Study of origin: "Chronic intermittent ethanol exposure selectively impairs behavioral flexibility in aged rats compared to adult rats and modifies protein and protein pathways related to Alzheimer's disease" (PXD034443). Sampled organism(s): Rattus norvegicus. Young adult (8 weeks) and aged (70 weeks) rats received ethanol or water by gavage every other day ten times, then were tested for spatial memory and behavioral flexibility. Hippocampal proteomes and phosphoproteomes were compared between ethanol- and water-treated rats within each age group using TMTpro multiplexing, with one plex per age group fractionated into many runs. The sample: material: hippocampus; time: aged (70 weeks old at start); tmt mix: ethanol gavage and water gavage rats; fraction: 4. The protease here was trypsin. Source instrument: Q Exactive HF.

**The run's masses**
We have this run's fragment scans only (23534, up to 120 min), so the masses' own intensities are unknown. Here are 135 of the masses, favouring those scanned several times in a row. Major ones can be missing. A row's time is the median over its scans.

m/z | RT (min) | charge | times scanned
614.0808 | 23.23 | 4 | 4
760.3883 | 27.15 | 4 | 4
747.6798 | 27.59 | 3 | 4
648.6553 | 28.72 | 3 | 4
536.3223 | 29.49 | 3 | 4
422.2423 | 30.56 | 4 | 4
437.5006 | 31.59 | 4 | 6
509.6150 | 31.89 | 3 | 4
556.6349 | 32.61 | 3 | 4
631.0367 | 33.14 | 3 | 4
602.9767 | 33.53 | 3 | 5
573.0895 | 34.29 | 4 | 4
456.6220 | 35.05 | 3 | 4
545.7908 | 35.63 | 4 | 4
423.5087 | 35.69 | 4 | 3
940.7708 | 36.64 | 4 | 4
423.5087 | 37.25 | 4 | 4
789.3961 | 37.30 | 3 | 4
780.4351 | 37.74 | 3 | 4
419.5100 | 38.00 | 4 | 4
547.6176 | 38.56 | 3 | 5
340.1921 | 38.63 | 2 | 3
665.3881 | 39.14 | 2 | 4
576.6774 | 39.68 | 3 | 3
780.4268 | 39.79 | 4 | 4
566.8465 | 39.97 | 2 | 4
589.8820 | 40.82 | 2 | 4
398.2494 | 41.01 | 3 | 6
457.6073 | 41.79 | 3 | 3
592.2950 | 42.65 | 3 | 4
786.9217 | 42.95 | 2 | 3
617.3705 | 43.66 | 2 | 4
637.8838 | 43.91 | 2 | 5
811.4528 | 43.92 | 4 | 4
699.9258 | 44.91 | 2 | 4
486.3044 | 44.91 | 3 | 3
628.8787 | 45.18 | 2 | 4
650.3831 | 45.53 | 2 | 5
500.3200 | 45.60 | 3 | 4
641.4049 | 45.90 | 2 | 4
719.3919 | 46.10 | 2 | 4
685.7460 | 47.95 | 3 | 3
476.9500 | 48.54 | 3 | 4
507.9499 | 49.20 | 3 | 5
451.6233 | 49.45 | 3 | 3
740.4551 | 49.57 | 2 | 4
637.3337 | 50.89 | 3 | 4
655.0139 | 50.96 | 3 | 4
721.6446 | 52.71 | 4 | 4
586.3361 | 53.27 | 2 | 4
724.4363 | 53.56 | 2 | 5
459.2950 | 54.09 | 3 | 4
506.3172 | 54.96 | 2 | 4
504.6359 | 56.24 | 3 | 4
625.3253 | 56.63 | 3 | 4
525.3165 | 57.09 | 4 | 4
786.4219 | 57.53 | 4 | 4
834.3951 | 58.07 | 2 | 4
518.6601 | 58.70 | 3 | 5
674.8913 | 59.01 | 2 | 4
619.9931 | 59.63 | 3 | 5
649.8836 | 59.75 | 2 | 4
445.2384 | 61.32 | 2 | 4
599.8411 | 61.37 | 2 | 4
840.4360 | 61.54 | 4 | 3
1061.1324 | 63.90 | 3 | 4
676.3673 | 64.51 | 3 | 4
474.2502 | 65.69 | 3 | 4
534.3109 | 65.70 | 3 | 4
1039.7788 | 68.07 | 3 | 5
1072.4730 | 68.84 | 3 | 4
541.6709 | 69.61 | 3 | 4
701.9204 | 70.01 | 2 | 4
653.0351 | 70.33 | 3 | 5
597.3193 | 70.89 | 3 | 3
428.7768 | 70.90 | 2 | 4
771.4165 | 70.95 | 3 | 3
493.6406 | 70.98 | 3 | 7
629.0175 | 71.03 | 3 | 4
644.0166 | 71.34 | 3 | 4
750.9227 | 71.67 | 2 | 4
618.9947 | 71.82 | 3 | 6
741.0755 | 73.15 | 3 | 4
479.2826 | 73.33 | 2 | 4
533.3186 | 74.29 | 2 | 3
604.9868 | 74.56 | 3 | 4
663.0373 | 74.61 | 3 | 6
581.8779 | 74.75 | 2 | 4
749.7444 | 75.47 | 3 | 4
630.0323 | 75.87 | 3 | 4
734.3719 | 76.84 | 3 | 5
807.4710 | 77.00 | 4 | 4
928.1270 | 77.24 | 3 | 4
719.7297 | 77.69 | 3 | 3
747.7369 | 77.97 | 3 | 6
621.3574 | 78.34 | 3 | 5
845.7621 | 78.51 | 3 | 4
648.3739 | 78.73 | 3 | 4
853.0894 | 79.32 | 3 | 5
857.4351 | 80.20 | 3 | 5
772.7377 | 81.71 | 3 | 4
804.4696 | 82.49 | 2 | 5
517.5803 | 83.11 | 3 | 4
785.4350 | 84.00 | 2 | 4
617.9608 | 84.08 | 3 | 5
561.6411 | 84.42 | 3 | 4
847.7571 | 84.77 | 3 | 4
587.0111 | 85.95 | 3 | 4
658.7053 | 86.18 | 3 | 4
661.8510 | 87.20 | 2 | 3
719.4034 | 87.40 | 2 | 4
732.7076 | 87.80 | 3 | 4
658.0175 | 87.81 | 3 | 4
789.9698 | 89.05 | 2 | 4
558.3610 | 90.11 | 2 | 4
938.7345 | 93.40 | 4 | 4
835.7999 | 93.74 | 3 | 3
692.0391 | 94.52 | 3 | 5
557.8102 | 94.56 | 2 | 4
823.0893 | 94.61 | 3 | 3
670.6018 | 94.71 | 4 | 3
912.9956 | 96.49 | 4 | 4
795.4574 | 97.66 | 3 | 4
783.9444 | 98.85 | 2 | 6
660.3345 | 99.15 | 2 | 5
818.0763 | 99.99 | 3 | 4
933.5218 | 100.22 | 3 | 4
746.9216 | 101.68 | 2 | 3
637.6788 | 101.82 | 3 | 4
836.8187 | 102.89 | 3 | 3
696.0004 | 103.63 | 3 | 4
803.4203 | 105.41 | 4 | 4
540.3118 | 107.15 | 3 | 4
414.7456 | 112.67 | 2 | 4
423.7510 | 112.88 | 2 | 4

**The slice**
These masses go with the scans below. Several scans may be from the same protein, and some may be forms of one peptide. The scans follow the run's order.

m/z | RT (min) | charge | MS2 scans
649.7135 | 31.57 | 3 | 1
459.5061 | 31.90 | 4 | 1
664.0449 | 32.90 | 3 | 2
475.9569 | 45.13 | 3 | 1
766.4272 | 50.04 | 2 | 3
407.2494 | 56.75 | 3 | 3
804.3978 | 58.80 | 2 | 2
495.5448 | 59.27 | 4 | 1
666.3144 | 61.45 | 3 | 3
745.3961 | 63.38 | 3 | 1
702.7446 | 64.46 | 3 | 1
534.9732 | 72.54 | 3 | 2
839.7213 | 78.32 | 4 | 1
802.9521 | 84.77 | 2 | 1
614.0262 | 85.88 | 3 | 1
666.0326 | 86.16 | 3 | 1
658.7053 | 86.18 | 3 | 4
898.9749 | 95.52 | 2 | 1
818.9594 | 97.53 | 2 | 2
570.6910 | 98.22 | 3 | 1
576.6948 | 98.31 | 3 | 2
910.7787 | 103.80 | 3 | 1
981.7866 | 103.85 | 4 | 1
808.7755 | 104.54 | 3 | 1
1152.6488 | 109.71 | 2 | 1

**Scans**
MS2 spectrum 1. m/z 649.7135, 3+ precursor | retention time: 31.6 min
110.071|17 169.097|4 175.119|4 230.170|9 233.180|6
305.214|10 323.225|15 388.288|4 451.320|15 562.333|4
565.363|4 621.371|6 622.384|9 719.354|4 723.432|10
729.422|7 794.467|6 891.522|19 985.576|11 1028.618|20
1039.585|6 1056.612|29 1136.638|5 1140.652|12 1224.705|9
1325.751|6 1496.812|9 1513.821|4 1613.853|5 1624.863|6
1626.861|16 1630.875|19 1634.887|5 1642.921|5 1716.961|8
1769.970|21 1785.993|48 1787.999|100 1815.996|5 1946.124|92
Explained peaks:
tag ion: 305.214
y1: 451.320
y2: 565.363
y3: 622.384
y4: 723.432
b4-NH3: 729.422
y5: 794.467
y6: 891.522
b7: 985.576
a8: 1028.618
b8-NH3: 1039.585
b8: 1056.612
b9-NH3: 1136.638
b10: 1224.705
b11: 1325.751
b13: 1496.812
Peptide call: (tmtpro)-VGREPAAAPATGNK(tmtpro)
Probability: 0.99
Source protein: 2-oxoglutarate dehydrogenase-like, mitochondrial (Ogdhl, D3ZQD3)

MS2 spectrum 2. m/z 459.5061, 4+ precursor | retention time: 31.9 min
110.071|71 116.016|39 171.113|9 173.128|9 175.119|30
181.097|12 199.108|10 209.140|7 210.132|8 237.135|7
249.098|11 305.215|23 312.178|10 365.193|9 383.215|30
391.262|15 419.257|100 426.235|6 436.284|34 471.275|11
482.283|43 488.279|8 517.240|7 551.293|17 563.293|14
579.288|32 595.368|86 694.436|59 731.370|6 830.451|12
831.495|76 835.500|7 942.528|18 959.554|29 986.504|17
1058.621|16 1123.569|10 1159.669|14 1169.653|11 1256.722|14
Explained peaks:
immonium H: 110.071
internal VA: 171.113
y1: 175.119
internal PT-H2O: 181.097
internal PT: 199.108
internal HV-CO: 209.140
internal HV: 237.135
tag ion: 305.215
y2: 312.178
internal VQH: 365.193
y3: 383.215
a1: 391.262
b1: 419.257
internal PTVQ: 426.235
y4: 482.283
a2: 551.293
internal PTVQH: 563.293
b2: 579.288
y5: 595.368
y6: 694.436
y7: 831.495
y8-NH3: 942.528
y8: 959.554
b6-H2O: 986.504
y9: 1058.621
b7-H2O: 1123.569
y10: 1159.669
y11: 1256.722
Peptide call: (tmtpro)-NC(cam)PTVQHVLVAHR
Probability: 0.99
Source protein: Acetyl-coenzyme A synthetase (Acss1, D3ZZN3)

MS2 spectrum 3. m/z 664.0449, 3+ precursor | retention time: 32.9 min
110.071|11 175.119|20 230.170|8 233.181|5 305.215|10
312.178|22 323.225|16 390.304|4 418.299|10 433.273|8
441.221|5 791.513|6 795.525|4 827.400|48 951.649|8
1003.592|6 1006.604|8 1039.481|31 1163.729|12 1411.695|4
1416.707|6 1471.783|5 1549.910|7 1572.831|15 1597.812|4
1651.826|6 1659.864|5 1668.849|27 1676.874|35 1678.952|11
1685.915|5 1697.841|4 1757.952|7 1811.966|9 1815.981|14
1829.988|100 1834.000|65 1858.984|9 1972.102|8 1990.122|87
Explained peaks:
immonium H: 110.071
y1: 175.119
tag ion: 305.215
y2: 312.178
a1: 390.304
b1: 418.299
y3: 441.221
y7: 827.400
b3: 951.649
y9: 1039.481
b5: 1163.729
y10: 1471.783
b9: 1549.910
y11: 1572.831
b10: 1678.952
precursor: 1990.122
Peptide call: (tmtpro)-ITK(tmtpro)PDGTVEEHR
Probability: 0.99
Source protein: HCLS1-associated protein X-1 (Hax1, Q7TSE9)

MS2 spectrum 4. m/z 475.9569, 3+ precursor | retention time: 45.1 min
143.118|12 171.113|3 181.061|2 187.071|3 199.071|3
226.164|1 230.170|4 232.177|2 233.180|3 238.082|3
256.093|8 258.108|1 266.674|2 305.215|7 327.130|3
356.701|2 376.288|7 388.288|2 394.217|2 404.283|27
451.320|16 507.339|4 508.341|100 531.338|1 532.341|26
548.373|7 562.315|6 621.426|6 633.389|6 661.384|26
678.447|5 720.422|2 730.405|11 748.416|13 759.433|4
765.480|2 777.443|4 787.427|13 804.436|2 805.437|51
Explained peaks:
internal GL-CO: 143.118
internal GL: 171.113
internal GE: 187.071
y1++: 226.164
internal AGE: 258.108
tag ion: 305.215
a1: 376.288
b1: 404.283
y1: 451.320
y2: 508.341
b3: 532.341
y3: 621.426
a4: 633.389
b4: 661.384
y4: 678.447
a5: 720.422
b5-H2O: 730.405
b5: 748.416
y5: 765.480
a6: 777.443
b6-H2O: 787.427
b6: 805.437
Peptide call: (tmtpro)-VAGESGLGK(tmtpro)
Probability: 0.99
Source protein: Septin-4 (Septin4, A0A096MJN4) (or a close relative)

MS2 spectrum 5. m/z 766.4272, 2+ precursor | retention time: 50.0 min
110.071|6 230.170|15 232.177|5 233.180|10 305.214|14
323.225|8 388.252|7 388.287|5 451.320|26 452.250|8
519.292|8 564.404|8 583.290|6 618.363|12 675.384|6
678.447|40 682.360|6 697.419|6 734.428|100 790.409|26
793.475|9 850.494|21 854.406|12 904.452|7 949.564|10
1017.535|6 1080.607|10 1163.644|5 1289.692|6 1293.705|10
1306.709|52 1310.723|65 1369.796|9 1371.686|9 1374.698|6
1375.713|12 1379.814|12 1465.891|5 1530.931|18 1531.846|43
Explained peaks:
tag ion: 305.214
y1: 451.320
b1: 452.250
b2-CH4SO: 519.292
y2: 564.404
b2: 583.290
b3-CH4SO: 618.363
b4-CH4SO: 675.384
y3: 678.447
b3: 682.360
precursor-CH4SO++: 734.428
b5-CH4SO: 790.409
y4: 793.475
y5: 850.494
b5: 854.406
b6-CH4SO: 904.452
y6: 949.564
b7-CH4SO: 1017.535
y7: 1080.607
precursor: 1531.846
Peptide call: (tmtpro)-M(ox)MVGN(deam)NLK(tmtpro)
Probability: 0.99
Source protein: Calcineurin subunit B type 1 (Ppp3r1, P63100) (or a close relative)

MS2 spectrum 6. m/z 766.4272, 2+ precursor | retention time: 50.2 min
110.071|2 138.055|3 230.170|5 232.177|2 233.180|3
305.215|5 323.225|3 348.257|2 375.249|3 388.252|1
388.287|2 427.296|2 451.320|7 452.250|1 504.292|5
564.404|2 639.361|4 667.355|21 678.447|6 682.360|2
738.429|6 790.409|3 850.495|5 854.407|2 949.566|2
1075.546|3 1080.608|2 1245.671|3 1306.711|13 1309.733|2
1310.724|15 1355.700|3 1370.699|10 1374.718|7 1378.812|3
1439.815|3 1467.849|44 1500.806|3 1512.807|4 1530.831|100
Same precursor as scan 5 and at about the same time. Shared peaks include scan 5's b3, b5, y1, y2, y3, y5, y6 and y7.
Explained peaks:
tag ion: 305.215
y1: 451.320
b1: 452.250
y2: 564.404
y3: 678.447
b3: 682.360
b5-CH4SO: 790.409
y5: 850.495
b5: 854.407
y6: 949.566
y7: 1080.608
Peptide call: (tmtpro)-M(ox)MVGN(deam)NLK(tmtpro)
Probability: 0.90
Source protein: Calcineurin subunit B type 1 (Ppp3r1, P63100) (or a close relative)

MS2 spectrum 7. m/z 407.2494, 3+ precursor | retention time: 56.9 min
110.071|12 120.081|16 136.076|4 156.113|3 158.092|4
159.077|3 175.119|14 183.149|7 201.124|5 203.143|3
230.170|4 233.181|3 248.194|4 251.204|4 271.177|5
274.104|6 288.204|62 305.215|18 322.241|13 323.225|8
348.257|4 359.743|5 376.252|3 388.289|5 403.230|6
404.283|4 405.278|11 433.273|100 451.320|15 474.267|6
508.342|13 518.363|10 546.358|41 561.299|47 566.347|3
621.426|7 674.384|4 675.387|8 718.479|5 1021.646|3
Explained peaks:
y1-NH3: 158.092
internal SA: 159.077
y1: 175.119
internal LS: 201.124
y2-NH3: 271.177
internal SAD: 274.104
y2: 288.204
tag ion: 305.215
y3: 403.230
a1: 405.278
b1: 433.273
y4: 474.267
a2: 518.363
b2: 546.358
y5: 561.299
y6: 674.384
Peptide call: (tmtpro)-QILSADLR
Probability: 0.99
Source protein: Aminopeptidase (Npepps, F1M9V7)

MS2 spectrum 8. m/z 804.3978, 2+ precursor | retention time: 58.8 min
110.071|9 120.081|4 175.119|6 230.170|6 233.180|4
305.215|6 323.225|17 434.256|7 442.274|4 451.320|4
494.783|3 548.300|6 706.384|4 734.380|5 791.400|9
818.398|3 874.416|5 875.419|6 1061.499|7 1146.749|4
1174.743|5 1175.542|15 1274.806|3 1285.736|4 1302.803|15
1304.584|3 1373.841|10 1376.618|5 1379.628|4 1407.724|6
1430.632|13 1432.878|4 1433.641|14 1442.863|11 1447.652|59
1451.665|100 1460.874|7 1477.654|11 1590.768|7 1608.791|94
Explained peaks:
y1: 175.119
tag ion: 305.215
b1: 434.256
b2: 548.300
a3: 706.384
b3: 734.380
b4: 791.400
y9: 874.416
Peptide call: (tmtpro)-ENWGPWSAGGSR
Probability: 0.90
Source protein: Unconventional myosin-Ie (Myo1e, Q63356)

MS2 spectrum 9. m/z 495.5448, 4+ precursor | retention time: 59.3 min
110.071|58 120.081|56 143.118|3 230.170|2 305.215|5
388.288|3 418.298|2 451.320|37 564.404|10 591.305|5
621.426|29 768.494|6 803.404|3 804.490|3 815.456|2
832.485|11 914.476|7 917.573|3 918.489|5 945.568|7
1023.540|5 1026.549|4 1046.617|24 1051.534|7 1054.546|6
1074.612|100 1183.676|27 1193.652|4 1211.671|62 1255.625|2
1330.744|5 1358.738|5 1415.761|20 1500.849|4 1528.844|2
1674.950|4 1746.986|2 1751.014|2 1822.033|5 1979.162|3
Explained peaks:
immonium H: 110.071
immonium F: 120.081
tag ion: 305.215
b1: 418.298
y1: 451.320
y2: 564.404
y3: 621.426
y4: 768.494
a4: 804.490
b4-NH3: 815.456
b4: 832.485
a5: 917.573
b5: 945.568
a6: 1046.617
b6: 1074.612
a7: 1183.676
b7-H2O: 1193.652
b7: 1211.671
a8: 1330.744
b8: 1358.738
b9: 1415.761
a10: 1500.849
b10: 1528.844
precursor: 1979.162
Peptide call: (tmtpro)-IREEIEHFGIK(tmtpro)
Probability: 0.99
Source protein: Septin-4 (Septin4, A0A096MJN4)

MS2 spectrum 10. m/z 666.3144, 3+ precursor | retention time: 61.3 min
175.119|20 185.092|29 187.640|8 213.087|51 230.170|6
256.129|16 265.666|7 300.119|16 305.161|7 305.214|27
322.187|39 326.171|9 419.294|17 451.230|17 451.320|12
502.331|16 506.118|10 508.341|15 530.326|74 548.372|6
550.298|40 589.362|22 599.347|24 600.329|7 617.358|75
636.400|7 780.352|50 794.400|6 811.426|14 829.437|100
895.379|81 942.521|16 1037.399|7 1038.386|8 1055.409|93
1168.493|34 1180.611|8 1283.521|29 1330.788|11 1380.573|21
Explained peaks:
y1: 175.119
internal SP: 185.092
internal PD: 213.087
internal SPD: 300.119
y2-NH3: 305.161
tag ion: 305.214
y2: 322.187
internal PDL: 326.171
y3: 451.230
a2: 502.331
internal C(cam)DDD: 506.118
b2: 530.326
y4: 550.298
a3: 589.362
b3-H2O: 599.347
b3-NH3: 600.329
b3: 617.358
y6: 780.352
b5-H2O: 811.426
b5: 829.437
y7: 895.379
b6: 942.521
y8-H2O: 1037.399
y8-NH3: 1038.386
y8: 1055.409
y9: 1168.493
y10: 1283.521
y11: 1380.573
Peptide call: (tmtpro)-PQSPDLC(cam)DDDVEFR
Probability: 0.99
Source protein: Septin-4 (Septin4, A0A096MJN4)

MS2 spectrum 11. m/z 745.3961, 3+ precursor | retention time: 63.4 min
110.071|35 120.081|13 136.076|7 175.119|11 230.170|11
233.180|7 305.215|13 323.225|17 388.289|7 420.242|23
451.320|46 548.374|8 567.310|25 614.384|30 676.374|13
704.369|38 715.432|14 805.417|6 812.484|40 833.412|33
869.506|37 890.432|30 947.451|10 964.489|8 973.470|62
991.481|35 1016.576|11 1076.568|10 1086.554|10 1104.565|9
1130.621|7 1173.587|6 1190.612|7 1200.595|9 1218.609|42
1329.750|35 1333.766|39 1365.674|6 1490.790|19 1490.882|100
Explained peaks:
immonium H: 110.071
immonium F: 120.081
immonium Y: 136.076
tag ion: 305.215
b1: 420.242
y1: 451.320
b2: 567.310
y2: 614.384
a3: 676.374
b3: 704.369
y3: 715.432
a4: 805.417
y4: 812.484
b4: 833.412
y5: 869.506
b5: 890.432
b6-H2O: 973.470
b6: 991.481
y6: 1016.576
a7: 1076.568
b7-H2O: 1086.554
b7: 1104.565
y7: 1130.621
a8: 1190.612
b8-H2O: 1200.595
b8: 1218.609
b9: 1365.674
Peptide call: (tmtpro)-DFHEGTINFGPTYK(tmtpro)
Probability: 0.99
Source protein: Synaptojanin-2 (Synj2, O55207)

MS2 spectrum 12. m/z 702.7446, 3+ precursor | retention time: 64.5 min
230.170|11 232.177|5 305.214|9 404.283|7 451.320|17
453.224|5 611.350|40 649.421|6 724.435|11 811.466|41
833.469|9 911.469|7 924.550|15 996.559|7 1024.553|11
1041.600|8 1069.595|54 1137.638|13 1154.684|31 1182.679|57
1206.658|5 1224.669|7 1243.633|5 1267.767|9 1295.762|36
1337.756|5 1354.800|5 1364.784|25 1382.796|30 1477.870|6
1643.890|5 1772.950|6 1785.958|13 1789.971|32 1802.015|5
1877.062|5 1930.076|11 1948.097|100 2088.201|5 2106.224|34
Explained peaks: nothing assigned
Peptide call: not identified

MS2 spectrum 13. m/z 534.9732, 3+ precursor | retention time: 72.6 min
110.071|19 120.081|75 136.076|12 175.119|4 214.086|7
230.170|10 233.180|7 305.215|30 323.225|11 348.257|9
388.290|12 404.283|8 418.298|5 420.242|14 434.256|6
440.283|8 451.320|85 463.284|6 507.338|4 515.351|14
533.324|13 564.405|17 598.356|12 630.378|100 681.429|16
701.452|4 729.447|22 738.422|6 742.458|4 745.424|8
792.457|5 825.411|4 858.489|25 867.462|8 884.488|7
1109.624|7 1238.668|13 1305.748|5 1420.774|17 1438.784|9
Explained peaks:
immonium F: 120.081
tag ion: 305.215
y1: 451.320
b2: 515.351
y2: 598.356
b3: 630.378
y3-CH4SO: 681.429
a4: 701.452
b4: 729.447
y3: 745.424
b5: 858.489
Peptide call: (tmtpro)-PLDVEFM(ox)K(tmtpro)
Probability: 0.99
Source protein: Septin-4 (Septin4, A0A096MJN4)

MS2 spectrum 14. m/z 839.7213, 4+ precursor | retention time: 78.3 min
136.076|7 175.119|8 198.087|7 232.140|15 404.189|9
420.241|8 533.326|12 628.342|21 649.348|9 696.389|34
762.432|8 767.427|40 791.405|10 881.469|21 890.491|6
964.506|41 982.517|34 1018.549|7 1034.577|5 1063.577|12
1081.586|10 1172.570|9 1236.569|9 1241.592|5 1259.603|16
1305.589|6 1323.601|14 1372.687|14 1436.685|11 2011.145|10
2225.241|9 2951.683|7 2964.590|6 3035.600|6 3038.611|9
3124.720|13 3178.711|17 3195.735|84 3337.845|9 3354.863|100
Explained peaks:
y1: 175.119
y2: 232.140
y4: 404.189
b1: 420.241
b3: 649.348
b4: 762.432
b5: 890.491
b6: 1018.549
y13: 2011.145
y15: 2225.241
b20: 3124.720
Peptide call: (tmtpro)-DTQLQQIVDK(tmtpro)TIINADK(tmtpro)DGDGR
Probability: 0.99
Source protein: Calcineurin subunit B type 1 (Ppp3r1, P63100)

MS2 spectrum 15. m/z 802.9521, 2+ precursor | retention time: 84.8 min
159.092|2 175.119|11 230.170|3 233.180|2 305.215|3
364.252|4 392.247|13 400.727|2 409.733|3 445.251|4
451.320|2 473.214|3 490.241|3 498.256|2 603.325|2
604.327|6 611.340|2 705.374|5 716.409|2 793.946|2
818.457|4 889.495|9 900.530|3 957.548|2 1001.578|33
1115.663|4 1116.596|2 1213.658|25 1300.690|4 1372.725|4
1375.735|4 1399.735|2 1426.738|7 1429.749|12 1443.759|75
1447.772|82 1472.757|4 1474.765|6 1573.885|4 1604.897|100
Explained peaks:
immonium W: 159.092
y1: 175.119
tag ion: 305.215
a1: 364.252
b1: 392.247
y3-NH3: 473.214
y3: 490.241
internal PDTIA: 498.256
y4: 603.325
b3: 604.327
internal PDTIAL: 611.340
b4: 705.374
y5: 716.409
precursor-H2O++: 793.946
b5: 818.457
b6: 889.495
y7: 900.530
y8: 1001.578
b8: 1115.663
y9: 1116.596
y10: 1213.658
precursor: 1604.897
Peptide call: (tmtpro)-SPDTIALIWER
Probability: 0.99
Source protein: Acetyl-coenzyme A synthetase (Acss1, D3ZZN3)

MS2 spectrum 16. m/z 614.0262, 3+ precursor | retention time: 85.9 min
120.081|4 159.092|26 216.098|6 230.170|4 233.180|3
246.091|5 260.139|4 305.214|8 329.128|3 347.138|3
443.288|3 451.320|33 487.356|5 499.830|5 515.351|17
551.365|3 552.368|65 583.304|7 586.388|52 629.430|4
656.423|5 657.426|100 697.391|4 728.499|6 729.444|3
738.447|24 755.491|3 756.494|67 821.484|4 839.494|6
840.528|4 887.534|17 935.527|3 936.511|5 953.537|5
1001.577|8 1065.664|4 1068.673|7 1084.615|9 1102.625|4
Explained peaks:
immonium W: 159.092
internal NT: 216.098
internal MN: 246.091
tag ion: 305.214
internal MNT-H2O: 329.128
internal MNT: 347.138
y1: 451.320
a2: 487.356
b2: 515.351
y2: 552.368
b3: 586.388
a4: 629.430
b4: 657.426
a5: 728.499
y3: 738.447
b5: 756.494
y4-H2O: 821.484
y4: 839.494
b6: 887.534
y5-H2O: 935.527
y5-NH3: 936.511
y5: 953.537
b7: 1001.577
b8-H2O: 1084.615
b8: 1102.625
Peptide call: (tmtpro)-PIAAVMNTWTK(tmtpro)
Probability: 0.99
Source protein: Aminopeptidase (Npepps, F1M9V7)

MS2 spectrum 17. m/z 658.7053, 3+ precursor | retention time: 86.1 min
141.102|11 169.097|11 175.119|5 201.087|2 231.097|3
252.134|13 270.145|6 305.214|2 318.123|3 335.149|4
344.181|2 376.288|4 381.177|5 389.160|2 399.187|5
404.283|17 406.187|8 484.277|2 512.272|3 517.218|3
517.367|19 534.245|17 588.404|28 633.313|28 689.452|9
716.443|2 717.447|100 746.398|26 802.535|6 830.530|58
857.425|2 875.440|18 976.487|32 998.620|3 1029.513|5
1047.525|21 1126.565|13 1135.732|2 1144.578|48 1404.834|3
Explained peaks:
internal PA-CO: 141.102
internal PA: 169.097
y1: 175.119
internal AE: 201.087
internal TE: 231.097
internal PAT-H2O: 252.134
internal PAT: 270.145
tag ion: 305.214
y2-NH3: 318.123
y2: 335.149
internal TEL: 344.181
a1: 376.288
y3-NH3: 389.160
internal PATE: 399.187
b1: 404.283
y3: 406.187
internal PATEL: 512.272
y4-NH3: 517.218
b2: 517.367
y4: 534.245
b3: 588.404
y5: 633.313
a4: 689.452
b4: 717.447
y6: 746.398
a5: 802.535
b5: 830.530
y7-H2O: 857.425
y7: 875.440
y8: 976.487
b7: 998.620
y9-H2O: 1029.513
y9: 1047.525
y10-H2O: 1126.565
y10: 1144.578
Peptide call: (tmtpro)-VLAELPATELVQAC(cam)R
Probability: 0.99
Source protein: F-box protein 2 (Fbxo2, A0A8I6A9Y7)

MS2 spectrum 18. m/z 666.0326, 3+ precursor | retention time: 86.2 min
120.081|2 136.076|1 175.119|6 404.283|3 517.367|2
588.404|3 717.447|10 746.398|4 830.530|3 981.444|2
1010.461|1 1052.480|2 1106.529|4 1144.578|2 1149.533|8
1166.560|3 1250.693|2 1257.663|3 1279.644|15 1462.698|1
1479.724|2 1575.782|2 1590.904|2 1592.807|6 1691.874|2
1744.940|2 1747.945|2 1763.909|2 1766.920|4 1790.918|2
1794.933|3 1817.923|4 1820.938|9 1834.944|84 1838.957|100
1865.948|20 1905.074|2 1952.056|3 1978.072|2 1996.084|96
Explained peaks: nothing assigned
Peptide call: unassigned

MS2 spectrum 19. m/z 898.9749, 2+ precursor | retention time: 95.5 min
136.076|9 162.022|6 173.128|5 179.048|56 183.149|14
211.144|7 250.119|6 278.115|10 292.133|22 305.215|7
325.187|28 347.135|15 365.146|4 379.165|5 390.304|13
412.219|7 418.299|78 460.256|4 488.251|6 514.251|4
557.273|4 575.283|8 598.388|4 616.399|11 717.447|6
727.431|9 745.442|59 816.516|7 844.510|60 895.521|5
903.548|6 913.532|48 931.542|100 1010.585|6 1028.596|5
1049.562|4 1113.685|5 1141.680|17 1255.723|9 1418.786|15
Explained peaks:
immonium Y: 136.076
y1: 179.048
internal PI-CO: 183.149
internal PI: 211.144
internal NY-CO: 250.119
internal NY: 278.115
y2: 292.133
tag ion: 305.215
internal PIN: 325.187
internal NYS-H2O: 347.135
internal NYS: 365.146
y3: 379.165
a1: 390.304
internal SPIN: 412.219
b1: 418.299
internal PINY: 488.251
internal PTEVS: 514.251
internal PINYS: 575.283
b3-H2O: 598.388
b3: 616.399
a4: 717.447
b4-H2O: 727.431
b4: 745.442
a5: 816.516
b5: 844.510
a6: 903.548
b6-H2O: 913.532
b6: 931.542
b7-H2O: 1010.585
b7: 1028.596
a8: 1113.685
b8: 1141.680
b9: 1255.723
b10: 1418.786
Peptide call: (tmtpro)-LPTEVSPINYSLC(cam)
Probability: 0.99
Source protein: Aminopeptidase (Npepps, F1M9V7)

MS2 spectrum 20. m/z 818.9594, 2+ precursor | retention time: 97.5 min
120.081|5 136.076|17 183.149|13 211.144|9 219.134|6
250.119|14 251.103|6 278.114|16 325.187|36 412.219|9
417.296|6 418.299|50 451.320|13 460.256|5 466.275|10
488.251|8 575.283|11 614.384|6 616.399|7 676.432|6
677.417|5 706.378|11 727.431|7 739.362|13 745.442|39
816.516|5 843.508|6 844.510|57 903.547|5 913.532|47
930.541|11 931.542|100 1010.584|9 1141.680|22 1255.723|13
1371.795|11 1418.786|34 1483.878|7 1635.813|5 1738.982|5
Against scan 19, this peptide measures about 160.03 Da lighter. The peaks in common include scan 19's b1, b3, b4, b5, b6, b8, b9 and b10. Moved by the same mass: that scan's y3 to 219.134 (y2 here).
Explained peaks:
immonium Y: 136.076
internal PI-CO: 183.149
internal PI: 211.144
y2: 219.134
internal NY-CO: 250.119
internal YS: 251.103
internal NY: 278.114
internal PIN: 325.187
internal SPIN: 412.219
b1: 418.299
internal PINY: 488.251
internal PINYS: 575.283
b3: 616.399
y6: 706.378
b4-H2O: 727.431
b4: 745.442
a5: 816.516
b5: 844.510
a6: 903.547
b6-H2O: 913.532
b6: 931.542
b7-H2O: 1010.584
b8: 1141.680
b9: 1255.723
b10: 1418.786
Peptide call: (tmtpro)-LPTEVSPINYSL
Probability: 0.99
Source protein: Aminopeptidase (Npepps, F1M9V7)

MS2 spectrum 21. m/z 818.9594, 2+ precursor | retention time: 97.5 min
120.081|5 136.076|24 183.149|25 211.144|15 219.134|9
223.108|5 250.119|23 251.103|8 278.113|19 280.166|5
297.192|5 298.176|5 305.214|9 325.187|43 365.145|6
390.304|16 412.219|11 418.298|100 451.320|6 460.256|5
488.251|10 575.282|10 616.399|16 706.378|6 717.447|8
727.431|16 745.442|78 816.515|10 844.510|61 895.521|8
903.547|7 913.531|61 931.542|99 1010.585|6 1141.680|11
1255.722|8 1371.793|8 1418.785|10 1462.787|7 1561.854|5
The same precursor as scan 20 and at about the same time. Shared peaks include scan 20's b4, b5, b6, b8, b9, b10, y2 and y6.
Explained peaks:
immonium Y: 136.076
internal PI-CO: 183.149
internal PI: 211.144
y2: 219.134
internal YS-CO: 223.108
internal NY-CO: 250.119
internal YS: 251.103
internal NY: 278.113
internal SPI-H2O: 280.166
internal SPI: 298.176
tag ion: 305.214
internal PIN: 325.187
internal NYS: 365.145
a1: 390.304
internal SPIN: 412.219
b1: 418.298
internal PINY: 488.251
internal PINYS: 575.282
b3: 616.399
y6: 706.378
a4: 717.447
b4-H2O: 727.431
b4: 745.442
a5: 816.515
b5: 844.510
a6: 903.547
b6-H2O: 913.531
b6: 931.542
b7-H2O: 1010.585
b8: 1141.680
b9: 1255.722
b10: 1418.785
Peptide call: (tmtpro)-LPTEVSPINYSL
Probability: 0.99
Source protein: Aminopeptidase (Npepps, F1M9V7)

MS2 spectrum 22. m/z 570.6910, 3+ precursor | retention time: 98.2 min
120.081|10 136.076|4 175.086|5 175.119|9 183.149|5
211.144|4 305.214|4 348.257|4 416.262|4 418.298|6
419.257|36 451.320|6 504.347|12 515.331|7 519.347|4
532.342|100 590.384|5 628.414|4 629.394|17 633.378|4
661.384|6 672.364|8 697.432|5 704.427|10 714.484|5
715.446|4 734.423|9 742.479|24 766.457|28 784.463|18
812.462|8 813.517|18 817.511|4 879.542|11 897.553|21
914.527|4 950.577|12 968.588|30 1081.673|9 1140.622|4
Explained peaks:
y1: 175.119
internal LP-CO: 183.149
internal LP: 211.144
tag ion: 305.214
y3: 416.262
b1: 419.257
a2: 504.347
y4: 515.331
b2: 532.342
y5: 628.414
b3: 629.394
y6-H2O: 697.432
a4: 714.484
y6: 715.446
b4: 742.479
y7-H2O: 766.457
y7: 784.463
b5: 813.517
y8-H2O: 879.542
y8: 897.553
y9-H2O: 950.577
y9: 968.588
y10: 1081.673
Peptide call: (tmtpro)-NLPLALS(-h2o)SLVQLR
Probability: 0.70
Other possibilities: (tmtpro)-NLPLALSS(-h2o)LVQLR [0.15]
The doubt is over which residue is modified.
Source protein: Alpha-1,3/1,6-mannosyltransferase ALG2 (Alg2, A6KJG8)

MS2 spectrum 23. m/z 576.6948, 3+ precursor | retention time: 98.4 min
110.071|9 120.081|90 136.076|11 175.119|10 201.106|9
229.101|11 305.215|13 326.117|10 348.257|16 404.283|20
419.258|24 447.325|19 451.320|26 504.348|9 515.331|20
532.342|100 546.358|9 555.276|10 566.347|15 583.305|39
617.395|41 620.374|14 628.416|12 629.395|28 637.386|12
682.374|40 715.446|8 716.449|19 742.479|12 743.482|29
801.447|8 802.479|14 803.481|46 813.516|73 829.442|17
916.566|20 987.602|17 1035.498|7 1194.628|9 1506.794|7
Explained peaks:
y1: 175.119
tag ion: 305.215
b1: 419.258
a2: 504.348
y4: 515.331
b2: 532.342
y5: 628.416
b3: 629.395
y6: 715.446
b4: 742.479
y7: 802.479
b5: 813.516
Peptide call: (tmtpro)-NLPLALSSLVQLR
Probability: 0.99
Source protein: Alpha-1,3/1,6-mannosyltransferase ALG2 (Alg2, A6KJG8)

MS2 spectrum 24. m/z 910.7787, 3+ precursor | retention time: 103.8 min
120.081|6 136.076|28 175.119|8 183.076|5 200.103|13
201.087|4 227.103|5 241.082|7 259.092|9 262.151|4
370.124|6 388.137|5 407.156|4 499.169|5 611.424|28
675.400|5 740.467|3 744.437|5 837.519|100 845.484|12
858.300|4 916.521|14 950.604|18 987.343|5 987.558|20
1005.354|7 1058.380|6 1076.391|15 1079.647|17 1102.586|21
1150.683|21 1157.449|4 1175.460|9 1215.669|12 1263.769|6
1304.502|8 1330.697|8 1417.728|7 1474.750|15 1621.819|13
Explained peaks:
immonium Y: 136.076
y1: 175.119
internal EA-H2O: 183.076
internal EA: 201.087
internal PE: 227.103
b2-H2O: 241.082
b2: 259.092
b3-H2O: 370.124
b3: 388.137
b4-H2O: 499.169
y5: 611.424
y6: 740.467
y7: 837.519
b7-H2O: 858.300
y8: 950.604
b8-H2O: 987.343
b8: 1005.354
b9-H2O: 1058.380
b9: 1076.391
y9: 1079.647
y10: 1150.683
b10-H2O: 1157.449
b10: 1175.460
y11: 1263.769
b11: 1304.502
Peptide call: EEEEEETEAVEYLAELPEPLLLR
Probability: 0.99
Source protein: F-box protein 2 (Fbxo2, A0A8I6A9Y7)

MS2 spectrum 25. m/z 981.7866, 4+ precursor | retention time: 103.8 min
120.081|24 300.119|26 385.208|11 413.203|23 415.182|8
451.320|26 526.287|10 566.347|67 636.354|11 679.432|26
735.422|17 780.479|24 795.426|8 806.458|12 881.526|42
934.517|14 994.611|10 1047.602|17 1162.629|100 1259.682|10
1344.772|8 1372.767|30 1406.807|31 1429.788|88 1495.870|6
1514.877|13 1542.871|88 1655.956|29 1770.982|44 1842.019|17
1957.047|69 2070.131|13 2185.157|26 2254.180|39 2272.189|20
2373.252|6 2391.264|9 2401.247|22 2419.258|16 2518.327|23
Explained peaks:
immonium F: 120.081
internal PSD: 300.119
internal PSDL: 413.203
internal LDAD: 415.182
y1: 451.320
internal PSDLI: 526.287
y2: 566.347
b3: 636.354
y3: 679.432
b4: 735.422
y4: 780.479
b5: 806.458
y5: 881.526
b6: 934.517
y6: 994.611
b7: 1047.602
b8: 1162.629
b9: 1259.682
a10: 1344.772
b10: 1372.767
y10: 1406.807
b11: 1429.788
a12: 1514.877
b12: 1542.871
b13: 1655.956
b14: 1770.982
b15: 1842.019
b16: 1957.047
b17: 2070.131
b18: 2185.157
b19-H2O: 2254.180
b19: 2272.189
a20: 2391.264
b20-H2O: 2401.247
b20: 2419.258
b21: 2518.327
Peptide call: (tmtpro)-GHHVAQLDPLGILDADLDSFVPSDLITTIDK(tmtpro)
Probability: 0.99
Source protein: 2-oxoglutarate dehydrogenase-like, mitochondrial (Ogdhl, D3ZQD3)

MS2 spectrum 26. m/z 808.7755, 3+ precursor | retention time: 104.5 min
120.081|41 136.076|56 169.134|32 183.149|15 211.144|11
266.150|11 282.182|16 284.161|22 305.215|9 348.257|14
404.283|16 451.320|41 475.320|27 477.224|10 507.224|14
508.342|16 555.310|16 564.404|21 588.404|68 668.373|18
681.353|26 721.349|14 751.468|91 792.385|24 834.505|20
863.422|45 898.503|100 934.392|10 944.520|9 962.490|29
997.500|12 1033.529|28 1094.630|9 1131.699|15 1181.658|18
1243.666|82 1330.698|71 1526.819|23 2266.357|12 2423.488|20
Explained peaks:
immonium Y: 136.076
internal PL-CO: 183.149
internal PL: 211.144
internal PVS-H2O: 266.150
internal PLA: 282.182
internal PVS: 284.161
tag ion: 305.215
b1: 404.283
b2: 475.320
y4: 477.224
internal YM(ox)PV: 507.224
b3: 588.404
y6: 721.349
b4: 751.468
y7: 792.385
b5-CH4SO: 834.505
y8: 863.422
b5: 898.503
y9: 962.490
y10: 1033.529
b7: 1094.630
b8: 1181.658
y12: 1243.666
y13: 1330.698
y15: 1526.819
Peptide call: (tmtpro)-VAIYM(ox)PVSPLAVAAMLAC(cam)AR
Probability: 0.99
Source protein: Acetyl-coenzyme A synthetase (Acss1, D3ZZN3)

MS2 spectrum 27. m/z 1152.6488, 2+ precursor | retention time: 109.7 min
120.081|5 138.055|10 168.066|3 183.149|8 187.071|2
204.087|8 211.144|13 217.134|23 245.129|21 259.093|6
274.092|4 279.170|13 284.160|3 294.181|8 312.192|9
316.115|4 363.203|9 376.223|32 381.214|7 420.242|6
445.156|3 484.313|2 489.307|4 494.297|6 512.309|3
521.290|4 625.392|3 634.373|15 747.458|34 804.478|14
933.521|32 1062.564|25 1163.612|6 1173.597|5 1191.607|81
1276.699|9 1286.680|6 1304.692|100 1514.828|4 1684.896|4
Explained peaks:
immonium F: 120.081
internal LP-CO: 183.149
internal GE: 187.071
internal LP: 211.144
internal PF-CO: 217.134
internal PF: 245.129
internal EE: 259.093
y2: 279.170
internal PLT-H2O: 294.181
internal PLT: 312.192
internal GEE: 316.115
y3: 376.223
b1: 420.242
internal GEEE: 445.156
y4: 489.307
internal PLTSL: 512.309
b2: 521.290
internal PLTSLL: 625.392
b3: 634.373
b4: 747.458
b5: 804.478
b6: 933.521
b7: 1062.564
a8: 1163.612
b8-H2O: 1173.597
b8: 1191.607
a9: 1276.699
b9-H2O: 1286.680
b9: 1304.692
b11: 1514.828
b13-H2O: 1684.896
Peptide call: (tmtpro)-DTLLGEEELPLTSLLPFL
Probability: 0.99
Source protein: C2 calcium-dependent domain containing 4C (C2cd4c, A0ABK0LDH7)

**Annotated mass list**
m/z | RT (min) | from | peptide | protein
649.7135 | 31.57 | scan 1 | (tmtpro)-VGREPAAAPATGNK(tmtpro) | Ogdhl
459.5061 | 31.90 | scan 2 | (tmtpro)-NC(cam)PTVQHVLVAHR | Acss1
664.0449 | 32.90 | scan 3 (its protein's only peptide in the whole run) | (tmtpro)-ITK(tmtpro)PDGTVEEHR | Hax1 (rests on one peptide)
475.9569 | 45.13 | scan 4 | (tmtpro)-VAGESGLGK(tmtpro) | Septin4 (or a close relative)
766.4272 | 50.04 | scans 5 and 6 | (tmtpro)-M(ox)MVGN(deam)NLK(tmtpro) | Ppp3r1 (or a close relative)
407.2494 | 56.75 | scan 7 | (tmtpro)-QILSADLR | Npepps
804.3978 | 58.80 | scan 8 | (tmtpro)-ENWGPWSAGGSR | Myo1e
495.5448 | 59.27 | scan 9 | (tmtpro)-IREEIEHFGIK(tmtpro) | Septin4
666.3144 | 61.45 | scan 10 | (tmtpro)-PQSPDLC(cam)DDDVEFR | Septin4
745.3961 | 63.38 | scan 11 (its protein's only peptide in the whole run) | (tmtpro)-DFHEGTINFGPTYK(tmtpro) | Synj2 (rests on one peptide)
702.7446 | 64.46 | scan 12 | no label | -
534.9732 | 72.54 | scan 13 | (tmtpro)-PLDVEFM(ox)K(tmtpro) | Septin4
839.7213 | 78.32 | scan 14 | (tmtpro)-DTQLQQIVDK(tmtpro)TIINADK(tmtpro)DGDGR | Ppp3r1
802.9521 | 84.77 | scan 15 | (tmtpro)-SPDTIALIWER | Acss1
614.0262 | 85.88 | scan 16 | (tmtpro)-PIAAVMNTWTK(tmtpro) | Npepps
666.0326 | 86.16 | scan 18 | no label | -
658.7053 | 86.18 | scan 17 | (tmtpro)-VLAELPATELVQAC(cam)R | Fbxo2
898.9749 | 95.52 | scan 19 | (tmtpro)-LPTEVSPINYSLC(cam) | Npepps
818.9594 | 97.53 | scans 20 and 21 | (tmtpro)-LPTEVSPINYSL | Npepps
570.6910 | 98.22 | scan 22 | (tmtpro)-NLPLALS(-h2o)SLVQLR (site uncertain) | Alg2
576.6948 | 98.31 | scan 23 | (tmtpro)-NLPLALSSLVQLR | Alg2
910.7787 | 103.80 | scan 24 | EEEEEETEAVEYLAELPEPLLLR | Fbxo2
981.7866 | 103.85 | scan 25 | (tmtpro)-GHHVAQLDPLGILDADLDSFVPSDLITTIDK(tmtpro) | Ogdhl
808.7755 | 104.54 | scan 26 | (tmtpro)-VAIYM(ox)PVSPLAVAAMLAC(cam)AR | Acss1
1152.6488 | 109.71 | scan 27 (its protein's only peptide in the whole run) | (tmtpro)-DTLLGEEELPLTSLLPFL | C2cd4c (rests on one peptide)

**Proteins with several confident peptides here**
- Scans 1 and 25: 2 peptides of 2-oxoglutarate dehydrogenase-like, mitochondrial (Ogdhl, D3ZQD3). These scans cover residues 128-158 and 972-985 of its 1010 residues.
- Scans 2, 15 and 26: 3 peptides of Acetyl-coenzyme A synthetase (Acss1, D3ZZN3). These scans cover residues 115-125, 161-180 and 234-246 of its 682 residues.
- Scans 4, 9, 10 and 13: 4 peptides of Septin-4 (Septin4, A0A096MJN4). These scans cover residues 47-60, 130-138, 250-257 and 287-297 of its 459 residues. 1 of the peptides could also come from a close relative.
- Scans 5, 6 and 14: 2 peptides of Calcineurin subunit B type 1 (Ppp3r1, P63100). These scans cover residues 118-147 of its 170 residues. 1 of the peptides could also come from a close relative.
- Scans 7, 16, 19, 20 and 21: 4 peptides of Aminopeptidase (Npepps, F1M9V7). These scans cover residues 55-67, 490-500 and 738-745 of its 920 residues.
- Scans 17 and 24: 2 peptides of F-box protein 2 (Fbxo2, A0A8I6A9Y7). These scans cover residues 135-172 of its 393 residues.